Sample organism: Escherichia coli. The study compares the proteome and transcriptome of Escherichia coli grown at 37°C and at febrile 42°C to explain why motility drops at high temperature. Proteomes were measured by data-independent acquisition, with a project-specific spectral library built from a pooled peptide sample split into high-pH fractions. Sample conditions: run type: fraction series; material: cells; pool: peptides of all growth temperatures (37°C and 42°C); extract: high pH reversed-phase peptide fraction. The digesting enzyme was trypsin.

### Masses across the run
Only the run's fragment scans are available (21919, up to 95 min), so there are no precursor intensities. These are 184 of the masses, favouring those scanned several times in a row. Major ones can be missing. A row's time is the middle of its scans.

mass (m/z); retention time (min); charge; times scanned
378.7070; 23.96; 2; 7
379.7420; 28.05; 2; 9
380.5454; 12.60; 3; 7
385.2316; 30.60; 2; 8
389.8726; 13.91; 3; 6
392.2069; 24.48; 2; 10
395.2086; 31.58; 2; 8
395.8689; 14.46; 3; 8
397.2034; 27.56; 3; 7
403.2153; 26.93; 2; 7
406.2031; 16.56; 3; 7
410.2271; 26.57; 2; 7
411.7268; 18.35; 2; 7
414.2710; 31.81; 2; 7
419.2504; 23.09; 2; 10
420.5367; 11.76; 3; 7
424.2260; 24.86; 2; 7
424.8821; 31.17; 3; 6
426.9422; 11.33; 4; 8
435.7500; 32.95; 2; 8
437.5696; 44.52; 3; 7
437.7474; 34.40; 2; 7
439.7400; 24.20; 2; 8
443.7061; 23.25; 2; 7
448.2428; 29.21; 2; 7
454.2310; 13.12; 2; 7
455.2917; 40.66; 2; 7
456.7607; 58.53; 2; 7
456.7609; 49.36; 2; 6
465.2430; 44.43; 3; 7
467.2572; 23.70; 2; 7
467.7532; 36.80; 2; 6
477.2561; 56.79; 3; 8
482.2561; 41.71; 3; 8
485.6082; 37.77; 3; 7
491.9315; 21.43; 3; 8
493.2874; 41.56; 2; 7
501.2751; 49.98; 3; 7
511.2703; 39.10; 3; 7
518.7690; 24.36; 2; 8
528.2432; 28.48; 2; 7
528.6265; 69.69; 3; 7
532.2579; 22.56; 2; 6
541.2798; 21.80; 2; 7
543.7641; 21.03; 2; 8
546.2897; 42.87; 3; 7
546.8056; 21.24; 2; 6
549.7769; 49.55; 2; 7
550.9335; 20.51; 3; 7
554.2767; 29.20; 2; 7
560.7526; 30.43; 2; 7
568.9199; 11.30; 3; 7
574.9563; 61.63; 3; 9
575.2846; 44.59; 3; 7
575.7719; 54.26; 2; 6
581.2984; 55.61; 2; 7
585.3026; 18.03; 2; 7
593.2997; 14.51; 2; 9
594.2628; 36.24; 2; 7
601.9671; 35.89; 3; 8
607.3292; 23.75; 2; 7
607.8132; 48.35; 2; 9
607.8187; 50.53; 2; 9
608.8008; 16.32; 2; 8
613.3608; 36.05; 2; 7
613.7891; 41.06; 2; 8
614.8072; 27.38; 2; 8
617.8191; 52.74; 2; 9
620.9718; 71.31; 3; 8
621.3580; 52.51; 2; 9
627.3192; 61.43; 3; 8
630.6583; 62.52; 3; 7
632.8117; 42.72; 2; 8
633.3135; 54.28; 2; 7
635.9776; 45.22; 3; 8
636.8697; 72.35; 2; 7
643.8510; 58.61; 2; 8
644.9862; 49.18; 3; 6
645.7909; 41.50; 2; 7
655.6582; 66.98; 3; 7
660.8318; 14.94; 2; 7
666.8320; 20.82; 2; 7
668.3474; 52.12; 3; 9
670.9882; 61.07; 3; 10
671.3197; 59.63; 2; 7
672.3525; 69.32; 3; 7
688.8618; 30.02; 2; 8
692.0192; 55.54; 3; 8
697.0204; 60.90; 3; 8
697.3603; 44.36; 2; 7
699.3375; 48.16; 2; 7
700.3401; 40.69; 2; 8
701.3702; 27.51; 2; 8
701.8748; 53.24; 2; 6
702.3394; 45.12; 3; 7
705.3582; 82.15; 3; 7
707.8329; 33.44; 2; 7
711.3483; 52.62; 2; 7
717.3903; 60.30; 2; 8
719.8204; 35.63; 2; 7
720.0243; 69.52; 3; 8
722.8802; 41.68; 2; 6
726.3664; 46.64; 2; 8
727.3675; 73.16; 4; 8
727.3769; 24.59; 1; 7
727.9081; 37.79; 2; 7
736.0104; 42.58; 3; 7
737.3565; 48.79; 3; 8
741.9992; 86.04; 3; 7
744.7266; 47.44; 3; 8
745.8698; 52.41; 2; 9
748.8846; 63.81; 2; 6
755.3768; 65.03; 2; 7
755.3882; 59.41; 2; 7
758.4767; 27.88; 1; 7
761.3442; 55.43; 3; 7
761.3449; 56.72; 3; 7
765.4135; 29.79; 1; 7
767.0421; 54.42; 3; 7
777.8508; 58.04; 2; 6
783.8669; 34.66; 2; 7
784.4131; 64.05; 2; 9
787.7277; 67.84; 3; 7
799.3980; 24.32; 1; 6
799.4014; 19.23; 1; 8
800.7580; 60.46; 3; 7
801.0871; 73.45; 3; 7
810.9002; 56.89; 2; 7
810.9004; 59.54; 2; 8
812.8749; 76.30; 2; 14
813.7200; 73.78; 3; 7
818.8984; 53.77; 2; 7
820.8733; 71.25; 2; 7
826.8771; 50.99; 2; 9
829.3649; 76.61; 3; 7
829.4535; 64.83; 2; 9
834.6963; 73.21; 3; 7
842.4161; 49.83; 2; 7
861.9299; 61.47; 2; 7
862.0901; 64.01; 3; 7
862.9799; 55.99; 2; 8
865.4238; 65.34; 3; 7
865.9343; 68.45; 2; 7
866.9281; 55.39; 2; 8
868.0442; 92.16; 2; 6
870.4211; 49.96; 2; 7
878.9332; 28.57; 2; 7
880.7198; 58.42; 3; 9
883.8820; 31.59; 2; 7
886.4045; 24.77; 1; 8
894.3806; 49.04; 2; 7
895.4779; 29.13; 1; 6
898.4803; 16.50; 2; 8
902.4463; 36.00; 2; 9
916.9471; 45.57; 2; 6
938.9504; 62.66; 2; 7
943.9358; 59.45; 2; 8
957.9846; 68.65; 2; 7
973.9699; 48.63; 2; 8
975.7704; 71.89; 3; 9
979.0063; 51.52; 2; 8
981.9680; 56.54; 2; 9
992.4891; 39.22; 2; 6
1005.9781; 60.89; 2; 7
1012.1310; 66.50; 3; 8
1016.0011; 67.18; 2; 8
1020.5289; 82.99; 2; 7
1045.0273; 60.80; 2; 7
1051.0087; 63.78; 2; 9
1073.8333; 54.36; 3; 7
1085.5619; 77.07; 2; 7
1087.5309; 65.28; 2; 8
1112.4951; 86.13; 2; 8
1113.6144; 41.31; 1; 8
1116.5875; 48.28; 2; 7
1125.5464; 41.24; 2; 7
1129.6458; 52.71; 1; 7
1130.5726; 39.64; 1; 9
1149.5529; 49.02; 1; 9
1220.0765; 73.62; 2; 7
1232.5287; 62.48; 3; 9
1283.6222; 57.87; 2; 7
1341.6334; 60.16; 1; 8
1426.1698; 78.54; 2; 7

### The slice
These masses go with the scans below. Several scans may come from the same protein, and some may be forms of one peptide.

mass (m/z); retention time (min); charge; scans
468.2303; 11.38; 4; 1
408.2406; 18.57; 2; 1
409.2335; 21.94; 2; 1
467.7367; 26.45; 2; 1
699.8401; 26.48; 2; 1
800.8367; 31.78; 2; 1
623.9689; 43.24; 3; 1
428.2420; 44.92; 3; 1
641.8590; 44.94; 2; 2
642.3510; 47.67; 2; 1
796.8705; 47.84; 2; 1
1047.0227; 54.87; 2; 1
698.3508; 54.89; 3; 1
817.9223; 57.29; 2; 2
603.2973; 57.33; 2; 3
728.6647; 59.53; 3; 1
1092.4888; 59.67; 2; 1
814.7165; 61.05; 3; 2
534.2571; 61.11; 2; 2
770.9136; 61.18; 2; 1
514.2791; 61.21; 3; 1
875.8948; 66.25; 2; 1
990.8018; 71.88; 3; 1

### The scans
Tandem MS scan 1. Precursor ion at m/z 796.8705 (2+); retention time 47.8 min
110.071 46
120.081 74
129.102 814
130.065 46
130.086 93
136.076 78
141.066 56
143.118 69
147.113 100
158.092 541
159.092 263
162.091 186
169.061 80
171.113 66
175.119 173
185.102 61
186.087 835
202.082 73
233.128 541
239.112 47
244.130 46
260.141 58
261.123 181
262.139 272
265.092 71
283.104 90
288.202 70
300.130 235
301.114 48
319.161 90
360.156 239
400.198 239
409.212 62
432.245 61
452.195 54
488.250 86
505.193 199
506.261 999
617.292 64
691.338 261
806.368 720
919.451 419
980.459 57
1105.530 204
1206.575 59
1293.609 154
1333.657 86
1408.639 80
Identified fragments: 147.113 y1, 262.139 y2, 409.212 y3, 506.261 y4, 691.338 y6, 806.368 y7, 919.451 y8, 1105.530 y9, 1206.575 y10, 1293.609 y11, 186.087 b2, 300.130 b3, 129.102 y1-H2O, 130.086 y1-NH3, 244.130 y2-H2O, 488.250 y4-H2O, 617.292 y5-NH3, 169.061 b2-NH3, 283.104 b3-NH3, 158.092 a2, 202.082 internal NS, 301.114 internal N(+0.98)GQ, 360.156 internal PFD, 120.081 imm. F, 159.092 imm. W
Leading candidate: NANSTWLN(+0.98)GQPFDK
Assignment confidence: almost certain, 99%
From: Fructokinase (mak, P23917)

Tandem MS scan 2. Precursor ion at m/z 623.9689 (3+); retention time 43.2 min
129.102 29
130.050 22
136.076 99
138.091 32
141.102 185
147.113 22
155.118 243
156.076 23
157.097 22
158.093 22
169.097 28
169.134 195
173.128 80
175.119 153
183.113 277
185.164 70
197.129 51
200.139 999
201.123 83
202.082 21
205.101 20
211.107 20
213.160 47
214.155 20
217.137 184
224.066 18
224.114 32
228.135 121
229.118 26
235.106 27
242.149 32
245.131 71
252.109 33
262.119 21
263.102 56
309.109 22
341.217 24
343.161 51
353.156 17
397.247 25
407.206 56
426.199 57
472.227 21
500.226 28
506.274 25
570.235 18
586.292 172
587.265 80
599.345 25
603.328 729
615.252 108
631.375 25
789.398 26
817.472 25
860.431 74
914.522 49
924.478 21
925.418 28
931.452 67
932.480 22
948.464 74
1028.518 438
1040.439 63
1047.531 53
Identified fragments: 175.119 y1, 407.206 y3, 506.274 y4, 603.328 y5, 789.398 y7, 860.431 y8, 1028.518 y10, 228.135 b2, 343.161 b3, 158.093 y1-NH3, 245.131 y4-NH3^2, 211.107 b2-NH3, 200.139 a2, 141.102 internal PA-CO, 169.097 internal PA, 169.134 internal PV-CO, 173.128 internal VT-CO, 183.113 internal VT-H2O, 197.129 internal PV, 201.123 internal VT, 224.114 internal NH-CO, 229.118 internal ID, 235.106 internal DF-CO, 252.109 internal NH, 263.102 internal DF, 353.156 internal TNH, 426.199 internal PAAAD, 500.226 internal FTNH
Leading candidate: NIDFTNHPAAADPVTMR
Assignment confidence: almost certain, 99%
From: Uncharacterized protein YecJ (yecJ, P0AD10)

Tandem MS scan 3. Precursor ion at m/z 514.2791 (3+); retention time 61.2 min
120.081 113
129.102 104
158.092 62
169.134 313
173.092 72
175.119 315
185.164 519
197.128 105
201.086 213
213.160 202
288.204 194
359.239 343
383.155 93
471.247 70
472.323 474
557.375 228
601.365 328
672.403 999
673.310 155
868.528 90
Identified fragments: 175.119 y1, 288.204 y2, 359.239 y3, 472.323 y4, 601.365 y5, 672.403 y6, 868.528 y8, 213.160 b2, 471.247 b4, 673.310 b6, 158.092 y1-NH3, 185.164 a2, 169.134 internal PV-CO, 173.092 internal AE-CO, 197.128 internal PV, 201.086 internal AE
Leading candidate: LVEESDPVAELALR
Assignment confidence: almost certain, 99%
From: Fructokinase (mak, P23917)

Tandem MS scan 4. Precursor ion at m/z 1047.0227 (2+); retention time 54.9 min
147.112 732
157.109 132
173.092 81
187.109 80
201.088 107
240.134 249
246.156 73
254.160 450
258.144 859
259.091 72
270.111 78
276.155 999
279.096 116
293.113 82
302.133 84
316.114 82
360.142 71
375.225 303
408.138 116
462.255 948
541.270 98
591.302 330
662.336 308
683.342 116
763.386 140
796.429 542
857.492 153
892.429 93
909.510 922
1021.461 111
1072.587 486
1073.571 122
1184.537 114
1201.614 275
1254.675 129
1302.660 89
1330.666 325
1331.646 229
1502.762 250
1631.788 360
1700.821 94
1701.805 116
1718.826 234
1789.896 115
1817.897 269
Identified fragments: 147.112 y1, 276.155 y2, 375.225 y3, 462.255 y4, 591.302 y5, 662.336 y6, 763.386 y7, 892.429 y8, 1021.461 y9, 1184.537 y10, 254.160 b2, 541.270 b5, 683.342 b7, 796.429 b8, 909.510 b9, 1072.587 b10, 1201.614 b11, 1330.666 b12, 1502.762 b14, 1631.788 b15, 1718.826 b16, 1817.897 b17, 258.144 y2-H2O, 1700.821 b16-H2O, 1701.805 b16-NH3, 1302.660 a12, 1789.896 a17, 173.092 internal TA, 187.109 internal SV, 201.088 internal EA, 259.091 internal EE, 293.113 internal YE, 302.133 internal ETA, 360.142 internal EET
Leading candidate: RPASEAALLYEETAESVEK
Assignment confidence: almost certain, 99%
From: Heat shock protein 15 (hslR, P0ACH0)

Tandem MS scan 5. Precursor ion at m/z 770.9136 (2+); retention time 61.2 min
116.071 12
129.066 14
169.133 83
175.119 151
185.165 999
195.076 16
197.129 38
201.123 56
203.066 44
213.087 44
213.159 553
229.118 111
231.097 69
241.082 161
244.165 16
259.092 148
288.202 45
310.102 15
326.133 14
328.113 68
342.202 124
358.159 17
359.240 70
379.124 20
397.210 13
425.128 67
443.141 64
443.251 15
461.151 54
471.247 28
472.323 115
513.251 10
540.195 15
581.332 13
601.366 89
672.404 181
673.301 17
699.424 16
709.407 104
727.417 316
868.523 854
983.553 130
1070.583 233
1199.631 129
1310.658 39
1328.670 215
Same neutral mass as scan 3, at another charge and at about the same time. Recurring here: scan 3's b6, y1, y2, y3, y4, y5, y6 and y8.
Identified fragments: 175.119 y1, 288.202 y2, 359.240 y3, 472.323 y4, 601.366 y5, 672.404 y6, 868.523 y8, 983.553 y9, 1070.583 y10, 1199.631 y11, 1328.670 y12, 213.159 b2, 342.202 b3, 471.247 b4, 673.301 b6, 1310.658 y12-H2O, 185.165 a2, 443.251 a4, 169.133 internal PV-CO, 197.129 internal PV, 201.123 internal VE-CO, 203.066 internal SD, 213.087 internal DP, 229.118 internal VE, 231.097 internal EE-CO, 241.082 internal EE-H2O, 259.092 internal EE, 358.159 internal VEE, 397.210 internal PVAE, 461.151 internal EESD, 581.332 internal PVAELA
Leading candidate: LVEESDPVAELALR
Assignment confidence: almost certain, 99%
From: Fructokinase (mak, P23917)

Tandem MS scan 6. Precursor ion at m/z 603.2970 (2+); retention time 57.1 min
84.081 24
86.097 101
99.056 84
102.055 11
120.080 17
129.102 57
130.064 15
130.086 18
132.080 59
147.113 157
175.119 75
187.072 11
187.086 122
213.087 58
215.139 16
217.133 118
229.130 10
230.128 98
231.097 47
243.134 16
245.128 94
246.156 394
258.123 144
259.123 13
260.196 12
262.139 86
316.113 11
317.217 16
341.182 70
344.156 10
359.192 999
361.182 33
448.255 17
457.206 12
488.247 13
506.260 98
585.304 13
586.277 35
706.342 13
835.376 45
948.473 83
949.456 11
Identified fragments: 147.113 y1, 260.196 y2, 317.217 y3, 448.255 y4, 706.342 y6, 835.376 y7, 948.473 y8, 258.123 b2, 129.102 y1-H2O, 130.086 y1-NH3, 230.128 a2, 84.081 imm. K-NH3, 86.097 imm. L/I, 102.055 imm. E
Leading candidate: AWLEEEMGIK
Assignment confidence: almost certain, 99%
From: UTP--glucose-1-phosphate uridylyltransferase (galU, P0AEP5)

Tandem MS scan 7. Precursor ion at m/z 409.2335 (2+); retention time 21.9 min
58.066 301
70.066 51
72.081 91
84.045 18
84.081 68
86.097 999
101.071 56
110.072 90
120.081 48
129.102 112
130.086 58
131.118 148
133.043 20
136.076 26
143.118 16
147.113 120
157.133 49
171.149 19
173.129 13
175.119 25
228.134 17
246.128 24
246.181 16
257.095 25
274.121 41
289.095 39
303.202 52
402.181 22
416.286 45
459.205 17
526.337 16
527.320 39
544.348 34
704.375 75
Identified fragments: 147.113 y1, 246.181 y2, 303.202 y3, 416.286 y4, 544.348 y5, 704.375 y6, 274.121 b2, 402.181 b3, 129.102 y1-H2O, 130.086 y1-NH3, 527.320 y5-NH3, 246.128 a2, 289.095 internal C(+57.02)Q, 459.205 internal C(+57.02)QIG, 72.081 imm. V, 84.045 imm. Q-NH3, 84.081 imm. K-NH3, 86.097 imm. L/I, 101.071 imm. Q, 133.043 imm. C(cam)
Leading candidate: LC(+57.02)QIGVK
Assignment confidence: almost certain, 99%
From: Protein-glutamate methylesterase/protein-glutamine glutaminase (cheB, Q8XCF9)

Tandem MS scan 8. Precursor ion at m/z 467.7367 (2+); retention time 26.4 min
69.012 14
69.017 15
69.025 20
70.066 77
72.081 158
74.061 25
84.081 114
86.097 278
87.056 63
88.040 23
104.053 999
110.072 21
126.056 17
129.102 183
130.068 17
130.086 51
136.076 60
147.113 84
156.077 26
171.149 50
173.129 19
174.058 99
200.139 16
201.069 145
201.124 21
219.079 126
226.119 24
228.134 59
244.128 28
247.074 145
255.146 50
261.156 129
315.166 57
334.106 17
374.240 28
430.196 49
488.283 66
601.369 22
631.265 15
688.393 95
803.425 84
Identified fragments: 147.113 y1, 261.156 y2, 374.240 y3, 488.283 y4, 601.369 y5, 688.393 y6, 803.425 y7, 247.074 b2, 334.106 b3, 129.102 y1-H2O, 130.086 y1-NH3, 244.128 y2-NH3, 219.079 a2, 173.129 internal SL-CO, 200.139 internal LN-CO, 201.124 internal SL, 228.134 internal LN, 315.166 internal SLN, 430.196 internal DSLN, 84.081 imm. K-NH3, 86.097 imm. L/I, 87.056 imm. N, 88.040 imm. D, 104.053 imm. M
Leading candidate: MDSLNLNK
Assignment confidence: almost certain, 99%
From: Phosphate-specific transport system accessory protein PhoU (phoU, P0A9K7)

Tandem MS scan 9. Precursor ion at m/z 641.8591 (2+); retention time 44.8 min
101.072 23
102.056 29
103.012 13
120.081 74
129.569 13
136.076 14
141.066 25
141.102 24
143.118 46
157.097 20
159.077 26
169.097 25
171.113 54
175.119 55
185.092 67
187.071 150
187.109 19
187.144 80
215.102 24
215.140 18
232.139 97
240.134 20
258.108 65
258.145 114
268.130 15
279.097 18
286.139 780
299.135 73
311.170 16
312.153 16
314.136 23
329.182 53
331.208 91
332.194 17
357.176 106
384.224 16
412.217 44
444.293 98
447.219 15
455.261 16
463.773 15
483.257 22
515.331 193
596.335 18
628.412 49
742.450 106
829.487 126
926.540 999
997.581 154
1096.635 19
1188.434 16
Identified fragments: 175.119 y1, 232.139 y2, 331.208 y3, 444.293 y4, 515.331 y5, 628.412 y6, 742.450 y7, 829.487 y8, 926.540 y9, 463.773 y9^2, 997.581 y10, 1096.635 y11, 187.071 b2, 286.139 b3, 357.176 b4, 455.261 y9-NH3^2, 268.130 b3-H2O, 159.077 a2, 258.145 a3, 329.182 a4, 141.102 internal AP-CO, 143.118 internal VA-CO, 157.097 internal VG, 169.097 internal AP, 171.113 internal VA, 185.092 internal PS, 187.109 internal DV-CO, 215.102 internal DV, 299.135 internal PSN, 412.217 internal PSNL, 483.257 internal PSNLA, 596.335 internal PSNLAI
Leading candidate: ADVAPSNLAIVGR
Assignment confidence: almost certain, 99%
From: UTP--glucose-1-phosphate uridylyltransferase (galU, P0AEP5)

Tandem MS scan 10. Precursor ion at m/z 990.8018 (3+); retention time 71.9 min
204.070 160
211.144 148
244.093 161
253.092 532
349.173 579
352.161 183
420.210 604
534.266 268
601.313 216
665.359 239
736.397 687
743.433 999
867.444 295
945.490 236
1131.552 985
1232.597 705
Identified fragments: 349.173 y3, 420.210 y4, 743.433 y7, 945.490 y9, 1131.552 y11, 1232.597 y12, 253.092 b2, 352.161 b3, 665.359 b6, 736.397 b7, 867.444 b8, 534.266 b5-H2O, 211.144 internal PL, 244.093 internal NE
Leading candidate: DHVSILAMNEDEAEALTGESDPLLASDK
Assignment confidence: highly likely, 90%
From: Guanosine-inosine kinase (gsk, P0AEW8)

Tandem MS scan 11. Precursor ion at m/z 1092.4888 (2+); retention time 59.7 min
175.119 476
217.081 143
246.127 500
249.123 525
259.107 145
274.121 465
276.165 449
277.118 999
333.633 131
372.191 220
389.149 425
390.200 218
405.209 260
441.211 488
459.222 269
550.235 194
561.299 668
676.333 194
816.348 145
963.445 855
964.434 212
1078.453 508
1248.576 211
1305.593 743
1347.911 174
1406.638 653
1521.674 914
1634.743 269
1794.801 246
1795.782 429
Identified fragments: 175.119 y1, 276.165 y2, 405.209 y3, 561.299 y5, 676.333 y6, 963.445 y9, 1078.453 y10, 1248.576 y12, 1305.593 y13, 1406.638 y14, 1521.674 y15, 1634.743 y16, 1794.801 y17, 277.118 b2, 390.200 b3, 550.235 b4, 259.107 b2-H2O, 372.191 b3-H2O, 249.123 a2, 217.081 internal DT, 246.127 internal IC(+57.02)-CO, 274.121 internal IC(+57.02), 389.149 internal C(+57.02)ID
Leading candidate: EFIC(+57.02)IDTGGIDGTEDGVETR
Assignment confidence: almost certain, 99%
From: GTPase Der (der, P0A6P6)

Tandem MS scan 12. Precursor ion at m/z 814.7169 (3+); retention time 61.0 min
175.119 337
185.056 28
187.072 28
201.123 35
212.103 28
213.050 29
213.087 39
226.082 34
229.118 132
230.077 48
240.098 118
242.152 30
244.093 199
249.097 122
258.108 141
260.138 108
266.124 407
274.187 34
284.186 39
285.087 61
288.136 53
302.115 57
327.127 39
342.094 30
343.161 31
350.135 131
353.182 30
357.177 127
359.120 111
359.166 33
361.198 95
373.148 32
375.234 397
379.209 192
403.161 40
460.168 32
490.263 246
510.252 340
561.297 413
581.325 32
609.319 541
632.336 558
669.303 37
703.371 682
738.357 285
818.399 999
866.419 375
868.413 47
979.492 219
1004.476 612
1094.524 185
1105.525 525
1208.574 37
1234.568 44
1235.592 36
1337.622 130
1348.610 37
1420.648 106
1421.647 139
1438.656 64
Identified fragments: 175.119 y1, 274.187 y2, 375.234 y3, 490.263 y4, 561.297 y5, 632.336 y6, 703.371 y7, 818.399 y8, 1004.476 y9, 1105.525 y10, 1234.568 y11, 1348.610 y12, 266.124 b2, 379.209 b3, 510.252 b4, 609.319 b5, 738.357 b6, 866.419 b7, 979.492 b8, 1094.524 b9, 1208.574 b10, 1337.622 b11, 669.303 b11^2, 1438.656 b12, 249.097 b2-NH3, 361.198 b3-H2O, 1420.648 b12-H2O, 1421.647 b12-NH3, 581.325 a5, 187.072 internal DA, 201.123 internal TV, 226.082 internal NE-H2O, 229.118 internal VE, 230.077 internal DN, 240.098 internal EQ-H2O, 244.093 internal NE, 258.108 internal EQ, 260.138 internal TW-CO, 288.136 internal TW, 302.115 internal WD, 343.161 internal LDN, 357.177 internal VEQ, 359.120 internal DNE, 373.148 internal WDA, 403.161 internal TWD, 460.168 internal DNET
Leading candidate: HQLMVEQLDNETWDAAADTVR
Assignment confidence: almost certain, 99%
From: Co-chaperone protein HscB (hscB, P0A6M1)

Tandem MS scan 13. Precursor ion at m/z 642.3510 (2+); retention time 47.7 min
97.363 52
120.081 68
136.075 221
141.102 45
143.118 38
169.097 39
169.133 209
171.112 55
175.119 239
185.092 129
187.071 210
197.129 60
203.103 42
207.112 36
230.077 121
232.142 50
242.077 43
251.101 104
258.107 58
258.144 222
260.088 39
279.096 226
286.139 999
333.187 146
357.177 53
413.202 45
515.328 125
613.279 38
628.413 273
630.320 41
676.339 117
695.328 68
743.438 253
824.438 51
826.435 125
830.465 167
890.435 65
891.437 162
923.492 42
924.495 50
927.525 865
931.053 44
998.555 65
Against scan 9, the neutral mass is about 0.98 Da heavier. The peaks in common include scan 9's b2, b3, b4, y1, y2, y5 and y6. Shifted by that mass: scan 9's y7 to 743.438, y8 to 830.465, y9 to 927.525, y10 to 998.555.
Identified fragments: 175.119 y1, 232.142 y2, 515.328 y5, 628.413 y6, 743.438 y7, 830.465 y8, 927.525 y9, 998.555 y10, 187.071 b2, 286.139 b3, 357.177 b4, 258.144 a3, 141.102 internal AP-CO, 143.118 internal VA-CO, 169.097 internal AP, 171.112 internal VA, 185.092 internal PS, 413.202 internal PSN(+0.98)L
Leading candidate: ADVAPSN(+0.98)LAIVGR
Assignment confidence: almost certain, 99%
From: UTP--glucose-1-phosphate uridylyltransferase (galU, P0AEP5)

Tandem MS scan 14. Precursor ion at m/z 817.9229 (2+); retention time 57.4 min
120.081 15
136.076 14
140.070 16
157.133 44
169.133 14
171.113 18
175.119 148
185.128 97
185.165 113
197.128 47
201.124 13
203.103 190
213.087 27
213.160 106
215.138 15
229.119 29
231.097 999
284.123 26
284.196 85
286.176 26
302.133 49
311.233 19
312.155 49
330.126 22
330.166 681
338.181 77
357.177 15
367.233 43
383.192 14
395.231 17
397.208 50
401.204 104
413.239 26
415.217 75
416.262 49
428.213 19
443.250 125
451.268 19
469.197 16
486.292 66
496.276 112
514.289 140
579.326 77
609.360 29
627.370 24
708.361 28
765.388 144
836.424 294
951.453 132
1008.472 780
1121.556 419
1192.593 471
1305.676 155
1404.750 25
Identified fragments: 175.119 y1, 338.181 y2, 451.268 y3, 579.326 y4, 708.361 y5, 765.388 y6, 836.424 y7, 951.453 y8, 1008.472 y9, 1121.556 y10, 1192.593 y11, 1305.676 y12, 1404.750 y13, 231.097 b2, 330.166 b3, 443.250 b4, 514.289 b5, 627.370 b6, 213.087 b2-H2O, 312.155 b3-H2O, 496.276 b5-H2O, 609.360 b6-H2O, 203.103 a2, 486.292 a5, 157.133 internal IA-CO, 171.113 internal LG, 185.128 internal IA, 185.165 internal VI-CO, 201.124 internal EV-CO, 213.160 internal VI, 229.119 internal EV, 284.196 internal VIA, 357.177 internal ALGD, 413.239 internal EVIA, 428.213 internal GEQL, 136.076 imm. Y
Leading candidate: TEVIALGDAGEQLYR
Assignment confidence: almost certain, 99%
From: Fructokinase (mak, P23917)

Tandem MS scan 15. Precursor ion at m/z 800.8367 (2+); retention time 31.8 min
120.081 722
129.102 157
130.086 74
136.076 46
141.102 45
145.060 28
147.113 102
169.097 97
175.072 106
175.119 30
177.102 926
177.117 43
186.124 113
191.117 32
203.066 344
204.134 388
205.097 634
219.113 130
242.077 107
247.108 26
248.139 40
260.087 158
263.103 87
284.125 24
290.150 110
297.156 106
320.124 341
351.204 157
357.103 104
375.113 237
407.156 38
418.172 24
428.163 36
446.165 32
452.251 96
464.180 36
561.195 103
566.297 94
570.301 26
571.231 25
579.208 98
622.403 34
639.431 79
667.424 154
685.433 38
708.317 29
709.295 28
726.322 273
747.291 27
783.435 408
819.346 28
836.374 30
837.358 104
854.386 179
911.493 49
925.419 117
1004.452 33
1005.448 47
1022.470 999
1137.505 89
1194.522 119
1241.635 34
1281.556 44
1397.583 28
Identified fragments: 147.113 y1, 204.134 y2, 351.204 y3, 452.251 y4, 566.297 y5, 726.322 y6, 854.386 y7, 925.419 y8, 1022.470 y9, 1137.505 y10, 1194.522 y11, 1281.556 y12, 205.097 b2, 320.124 b3, 407.156 b4, 464.180 b5, 579.208 b6, 747.291 b8, 129.102 y1-H2O, 130.086 y1-NH3, 186.124 y2-H2O, 708.317 y6-H2O, 709.295 y6-NH3, 836.374 y7-H2O, 837.358 y7-NH3, 1004.452 y9-H2O, 1005.448 y9-NH3, 446.165 b5-H2O, 561.195 b6-H2O, 177.102 a2, 141.102 internal PA-CO, 145.060 internal SG, 169.097 internal PA, 175.072 internal DS-CO, 203.066 internal DS, 242.077 internal DSG-H2O, 260.087 internal DSG, 263.103 internal FD, 284.125 internal DPA, 297.156 internal PAQ, 375.113 internal DSGD, 571.231 internal PAQC(+57.02)N, 120.081 imm. F
Leading candidate: GFDSGDPAQC(+57.02)NTFGK
Assignment confidence: almost certain, 99%
From: Uncharacterized protein YpfJ (ypfJ, P64431)

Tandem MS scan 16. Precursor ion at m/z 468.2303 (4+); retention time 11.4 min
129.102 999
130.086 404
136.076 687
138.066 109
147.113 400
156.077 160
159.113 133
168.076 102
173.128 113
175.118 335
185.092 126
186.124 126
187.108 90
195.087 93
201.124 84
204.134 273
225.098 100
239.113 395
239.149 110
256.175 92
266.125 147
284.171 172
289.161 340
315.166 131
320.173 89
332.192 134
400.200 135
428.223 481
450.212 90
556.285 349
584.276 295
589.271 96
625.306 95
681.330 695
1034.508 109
Identified fragments: 147.113 y1, 204.134 y2, 332.192 y3, 584.276 y5, 681.330 y6, 239.113 b2, 129.102 y1-H2O, 130.086 y1-NH3, 186.124 y2-H2O, 187.108 y2-NH3, 315.166 y3-NH3, 625.306 y11-NH3^2, 320.173 b3-H2O, 1034.508 b9-H2O, 173.128 internal TV-CO, 201.124 internal TV, 225.098 internal HS, 266.125 internal HQ, 400.200 internal YVH, 136.076 imm. Y
Leading candidate: HTVEHSVYVHPDHQGK
Assignment confidence: highly likely, 90%
From: L-amino acid N-acyltransferase MnaT (mnaT, P76112)

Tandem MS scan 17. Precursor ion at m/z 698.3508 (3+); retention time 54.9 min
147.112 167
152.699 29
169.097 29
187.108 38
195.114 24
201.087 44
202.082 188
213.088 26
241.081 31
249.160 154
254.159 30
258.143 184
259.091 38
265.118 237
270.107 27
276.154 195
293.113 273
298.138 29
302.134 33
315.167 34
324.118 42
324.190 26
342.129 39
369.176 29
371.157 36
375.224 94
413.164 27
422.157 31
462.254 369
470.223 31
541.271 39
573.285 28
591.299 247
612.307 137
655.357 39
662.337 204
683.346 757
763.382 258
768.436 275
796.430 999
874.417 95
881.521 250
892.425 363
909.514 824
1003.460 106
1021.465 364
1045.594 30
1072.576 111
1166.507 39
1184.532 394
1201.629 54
Same neutral mass as scan 4, in a different charge state and at about the same time. Recurring here: scan 4's y3, y4, y5, y6, y7, y8, y9 and y10.
Identified fragments: 147.112 y1, 276.154 y2, 375.224 y3, 462.254 y4, 591.299 y5, 662.337 y6, 763.382 y7, 892.425 y8, 1021.465 y9, 1184.532 y10, 254.159 b2, 541.271 b5, 612.307 b6, 683.346 b7, 796.430 b8, 909.514 b9, 1072.576 b10, 1201.629 b11, 258.143 y2-H2O, 573.285 y5-H2O, 874.417 y8-H2O, 1003.460 y9-H2O, 1166.507 y10-H2O, 768.436 a8, 881.521 a9, 169.097 internal PA, 187.108 internal SV, 201.087 internal EA, 241.081 internal EE-H2O, 259.091 internal EE, 265.118 internal YE-CO, 293.113 internal YE, 302.134 internal ETA, 422.157 internal YEE
Leading candidate: RPASEAALLYEETAESVEK
Assignment confidence: almost certain, 99%
From: Heat shock protein 15 (hslR, P0ACH0)

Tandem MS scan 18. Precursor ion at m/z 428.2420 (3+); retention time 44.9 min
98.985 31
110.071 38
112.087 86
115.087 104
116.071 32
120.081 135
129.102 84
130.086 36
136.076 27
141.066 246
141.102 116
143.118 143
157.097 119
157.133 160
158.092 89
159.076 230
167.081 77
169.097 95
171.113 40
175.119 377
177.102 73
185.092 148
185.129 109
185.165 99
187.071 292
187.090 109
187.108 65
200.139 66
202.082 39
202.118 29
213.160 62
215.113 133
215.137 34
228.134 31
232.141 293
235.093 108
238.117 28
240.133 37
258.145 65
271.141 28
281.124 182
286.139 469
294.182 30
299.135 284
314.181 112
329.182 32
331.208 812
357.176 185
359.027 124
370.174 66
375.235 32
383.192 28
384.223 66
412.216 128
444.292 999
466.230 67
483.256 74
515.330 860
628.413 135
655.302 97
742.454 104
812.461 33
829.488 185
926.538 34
The same neutral mass as scan 9, in a different charge state and at about the same time. The peaks in common include that scan's y2, y3, y4, y5, y6, y7, y8 and y9.
Identified fragments: 175.119 y1, 232.141 y2, 331.208 y3, 444.292 y4, 515.330 y5, 628.413 y6, 742.454 y7, 829.488 y8, 926.538 y9, 187.071 b2, 286.139 b3, 357.176 b4, 655.302 b7, 158.092 y1-NH3, 215.113 y2-NH3, 314.181 y3-NH3, 812.461 y8-NH3, 159.076 a2, 258.145 a3, 329.182 a4, 129.102 internal VG-CO, 141.102 internal AP-CO, 143.118 internal VA-CO, 157.097 internal VG, 157.133 internal LA-CO, 167.081 internal PS-H2O, 169.097 internal AP, 171.113 internal VA, 185.092 internal PS, 185.129 internal LA, 185.165 internal IV-CO, 200.139 internal NL-CO, 202.082 internal SN, 213.160 internal IV, 228.134 internal NL, 281.124 internal PSN-H2O, 299.135 internal PSN, 370.174 internal APSN, 383.192 internal DVAP, 412.216 internal PSNL, 483.256 internal PSNLA, 112.087 imm. R-NH3
Leading candidate: ADVAPSNLAIVGR
Assignment confidence: almost certain, 99%
From: UTP--glucose-1-phosphate uridylyltransferase (galU, P0AEP5)

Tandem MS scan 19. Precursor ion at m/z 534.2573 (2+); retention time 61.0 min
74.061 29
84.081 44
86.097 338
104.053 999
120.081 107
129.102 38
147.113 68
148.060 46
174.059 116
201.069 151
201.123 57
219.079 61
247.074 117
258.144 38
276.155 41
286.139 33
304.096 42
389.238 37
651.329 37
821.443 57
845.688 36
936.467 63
Identified fragments: 147.113 y1, 276.155 y2, 389.238 y3, 651.329 y5, 821.443 y7, 936.467 y8, 247.074 b2, 304.096 b3, 129.102 y1-H2O, 258.144 y2-H2O, 219.079 a2, 286.139 internal DGL, 84.081 imm. K-NH3, 86.097 imm. L/I, 104.053 imm. M, 120.081 imm. F
Leading candidate: MDGLDFLEK
Assignment confidence: almost certain, 99%
From: Protein-glutamate methylesterase/protein-glutamine glutaminase (cheB, Q8XCF9)

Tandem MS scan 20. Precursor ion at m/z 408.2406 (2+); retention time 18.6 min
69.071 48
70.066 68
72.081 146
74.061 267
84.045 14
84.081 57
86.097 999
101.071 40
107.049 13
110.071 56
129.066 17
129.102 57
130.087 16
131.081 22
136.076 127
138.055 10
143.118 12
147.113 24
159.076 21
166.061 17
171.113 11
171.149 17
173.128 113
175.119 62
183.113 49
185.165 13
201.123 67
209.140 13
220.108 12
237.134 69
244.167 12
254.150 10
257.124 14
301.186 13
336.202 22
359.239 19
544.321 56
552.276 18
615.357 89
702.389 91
Identified fragments: 175.119 y1, 359.239 y3, 544.321 y5, 615.357 y6, 702.389 y7, 201.123 b2, 183.113 b2-H2O, 254.150 b3-H2O, 173.128 a2, 244.167 a3, 129.066 internal AG, 131.081 internal SA-CO, 159.076 internal SA, 257.124 internal AGQ, 84.045 imm. Q-NH3, 86.097 imm. L/I, 101.071 imm. Q
Leading candidate: ISAGQAIR
Assignment confidence: almost certain, 99%
From: Protein-glutamate methylesterase/protein-glutamine glutaminase (cheB, Q8XCF9)

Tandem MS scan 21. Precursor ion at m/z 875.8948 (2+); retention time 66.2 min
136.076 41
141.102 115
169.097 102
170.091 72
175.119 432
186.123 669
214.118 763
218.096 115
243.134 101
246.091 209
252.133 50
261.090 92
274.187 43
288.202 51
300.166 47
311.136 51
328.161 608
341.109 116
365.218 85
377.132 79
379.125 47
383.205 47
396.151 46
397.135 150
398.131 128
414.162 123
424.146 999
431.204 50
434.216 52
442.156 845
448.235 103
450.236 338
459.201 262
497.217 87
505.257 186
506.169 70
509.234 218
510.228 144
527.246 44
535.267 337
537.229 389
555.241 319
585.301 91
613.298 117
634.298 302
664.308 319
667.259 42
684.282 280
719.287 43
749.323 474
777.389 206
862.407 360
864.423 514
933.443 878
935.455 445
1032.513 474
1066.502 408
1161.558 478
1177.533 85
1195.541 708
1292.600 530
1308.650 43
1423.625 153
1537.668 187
Identified fragments: 175.119 y1, 274.187 y2, 434.216 y3, 505.257 y4, 634.298 y5, 749.323 y6, 862.407 y7, 933.443 y8, 1032.513 y9, 1161.558 y10, 1292.600 y11, 1423.625 y12, 1537.668 y13, 214.118 b2, 328.161 b3, 459.201 b4, 719.287 b6, 311.136 b3-NH3, 186.123 a2, 300.166 a3, 431.204 a4, 218.096 internal NM-CO, 246.091 internal NM, 261.090 internal ME, 377.132 internal NMM
Leading candidate: NVNMMEVAIDEAC(+57.02)VR
Assignment confidence: highly likely, 90%
From: Phosphate-specific transport system accessory protein PhoU (phoU, P0A9K7)

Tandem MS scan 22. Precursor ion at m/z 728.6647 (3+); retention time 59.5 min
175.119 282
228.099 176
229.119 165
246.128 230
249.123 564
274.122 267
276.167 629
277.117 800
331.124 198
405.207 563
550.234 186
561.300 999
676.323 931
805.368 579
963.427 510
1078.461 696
Same neutral mass as scan 11, in a different charge state and at about the same time. Recurring here: scan 11's b4, y1, y2, y3, y5, y6, y9 and y10.
Identified fragments: 175.119 y1, 276.167 y2, 405.207 y3, 561.300 y5, 676.323 y6, 805.368 y7, 963.427 y9, 1078.461 y10, 277.117 b2, 550.234 b4, 249.123 a2, 229.119 internal ID, 246.128 internal IC(+57.02)-CO, 274.122 internal IC(+57.02), 331.124 internal DTGG
Leading candidate: EFIC(+57.02)IDTGGIDGTEDGVETR
Assignment confidence: almost certain, 99%
From: GTPase Der (der, P0A6P6)

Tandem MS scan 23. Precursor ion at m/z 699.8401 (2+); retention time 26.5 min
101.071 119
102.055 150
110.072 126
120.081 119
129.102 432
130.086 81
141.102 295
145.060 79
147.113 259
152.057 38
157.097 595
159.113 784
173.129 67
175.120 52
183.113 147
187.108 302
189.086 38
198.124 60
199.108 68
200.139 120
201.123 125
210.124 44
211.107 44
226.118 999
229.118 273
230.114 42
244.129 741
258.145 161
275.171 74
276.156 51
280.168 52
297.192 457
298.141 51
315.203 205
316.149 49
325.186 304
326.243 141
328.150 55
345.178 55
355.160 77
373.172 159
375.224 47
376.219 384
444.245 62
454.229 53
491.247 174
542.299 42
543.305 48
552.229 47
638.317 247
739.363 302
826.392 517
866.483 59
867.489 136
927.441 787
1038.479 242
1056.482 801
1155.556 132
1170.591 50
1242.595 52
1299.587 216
Identified fragments: 147.113 y1, 275.171 y2, 376.219 y3, 491.247 y4, 638.317 y5, 739.363 y6, 826.392 y7, 927.441 y8, 1056.482 y9, 1155.556 y10, 1242.595 y11, 157.097 b2, 244.129 b3, 130.086 y1-NH3, 258.145 y2-NH3, 1038.479 y9-H2O, 226.118 b3-H2O, 325.186 b4-H2O, 454.229 b5-H2O, 129.102 a2, 145.060 internal GS, 159.113 internal SV-CO, 187.108 internal SV, 189.086 internal TS, 201.123 internal VE-CO, 211.107 internal VE-H2O, 229.118 internal VE, 230.114 internal TQ, 298.141 internal SVE-H2O, 316.149 internal SVE, 373.172 internal GSVE, 101.071 imm. Q, 102.055 imm. E, 120.081 imm. F
Leading candidate: VGSVETSTFDTQK
Assignment confidence: almost certain, 99%
From: Intermembrane transport protein PqiB (pqiB, P43671)

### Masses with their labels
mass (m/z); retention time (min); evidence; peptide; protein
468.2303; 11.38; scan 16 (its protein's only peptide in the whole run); HTVEHSVYVHPDHQGK; mnaT (rests on one peptide)
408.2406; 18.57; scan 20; ISAGQAIR; cheB
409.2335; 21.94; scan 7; LC(+57.02)QIGVK; cheB
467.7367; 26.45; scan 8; MDSLNLNK; phoU
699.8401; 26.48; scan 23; VGSVETSTFDTQK; pqiB
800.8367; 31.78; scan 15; GFDSGDPAQC(+57.02)NTFGK; ypfJ
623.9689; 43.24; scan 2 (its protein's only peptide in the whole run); NIDFTNHPAAADPVTMR; yecJ (rests on one peptide)
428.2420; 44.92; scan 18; ADVAPSNLAIVGR; galU
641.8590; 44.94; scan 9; ADVAPSNLAIVGR; galU
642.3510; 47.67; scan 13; ADVAPSN(+0.98)LAIVGR; galU
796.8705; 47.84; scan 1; NANSTWLN(+0.98)GQPFDK; mak
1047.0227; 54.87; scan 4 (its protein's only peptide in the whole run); RPASEAALLYEETAESVEK; hslR (rests on one peptide)
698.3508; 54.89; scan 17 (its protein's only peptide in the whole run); RPASEAALLYEETAESVEK; hslR (rests on one peptide)
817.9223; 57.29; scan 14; TEVIALGDAGEQLYR; mak
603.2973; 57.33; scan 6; AWLEEEMGIK; galU
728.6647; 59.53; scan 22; EFIC(+57.02)IDTGGIDGTEDGVETR; der
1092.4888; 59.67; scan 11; EFIC(+57.02)IDTGGIDGTEDGVETR; der
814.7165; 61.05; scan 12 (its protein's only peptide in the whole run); HQLMVEQLDNETWDAAADTVR; hscB (rests on one peptide)
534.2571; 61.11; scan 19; MDGLDFLEK; cheB
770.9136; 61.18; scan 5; LVEESDPVAELALR; mak
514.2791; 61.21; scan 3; LVEESDPVAELALR; mak
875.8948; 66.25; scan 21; NVNMMEVAIDEAC(+57.02)VR; phoU
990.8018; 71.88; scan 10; DHVSILAMNEDEAEALTGESDPLLASDK; gsk

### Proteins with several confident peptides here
- Scans 1, 3, 5 and 14: 3 peptides of Fructokinase (mak, P23917). These scans cover residues 12-26, 77-90 and 213-226 of its 302 residues.
- Scans 6, 9, 13 and 18: 2 peptides of UTP--glucose-1-phosphate uridylyltransferase (galU, P0AEP5). These scans cover residues 205-217 and 292-301 of its 302 residues.
- Scans 7, 19 and 20: 3 peptides of Protein-glutamate methylesterase/protein-glutamine glutaminase (cheB, Q8XCF9). These scans cover residues 62-70, 206-212 and 341-348 of its 349 residues.
- Scans 8 and 21: 2 peptides of Phosphate-specific transport system accessory protein PhoU (phoU, P0A9K7). These scans cover residues 1-8 and 60-74 of its 241 residues.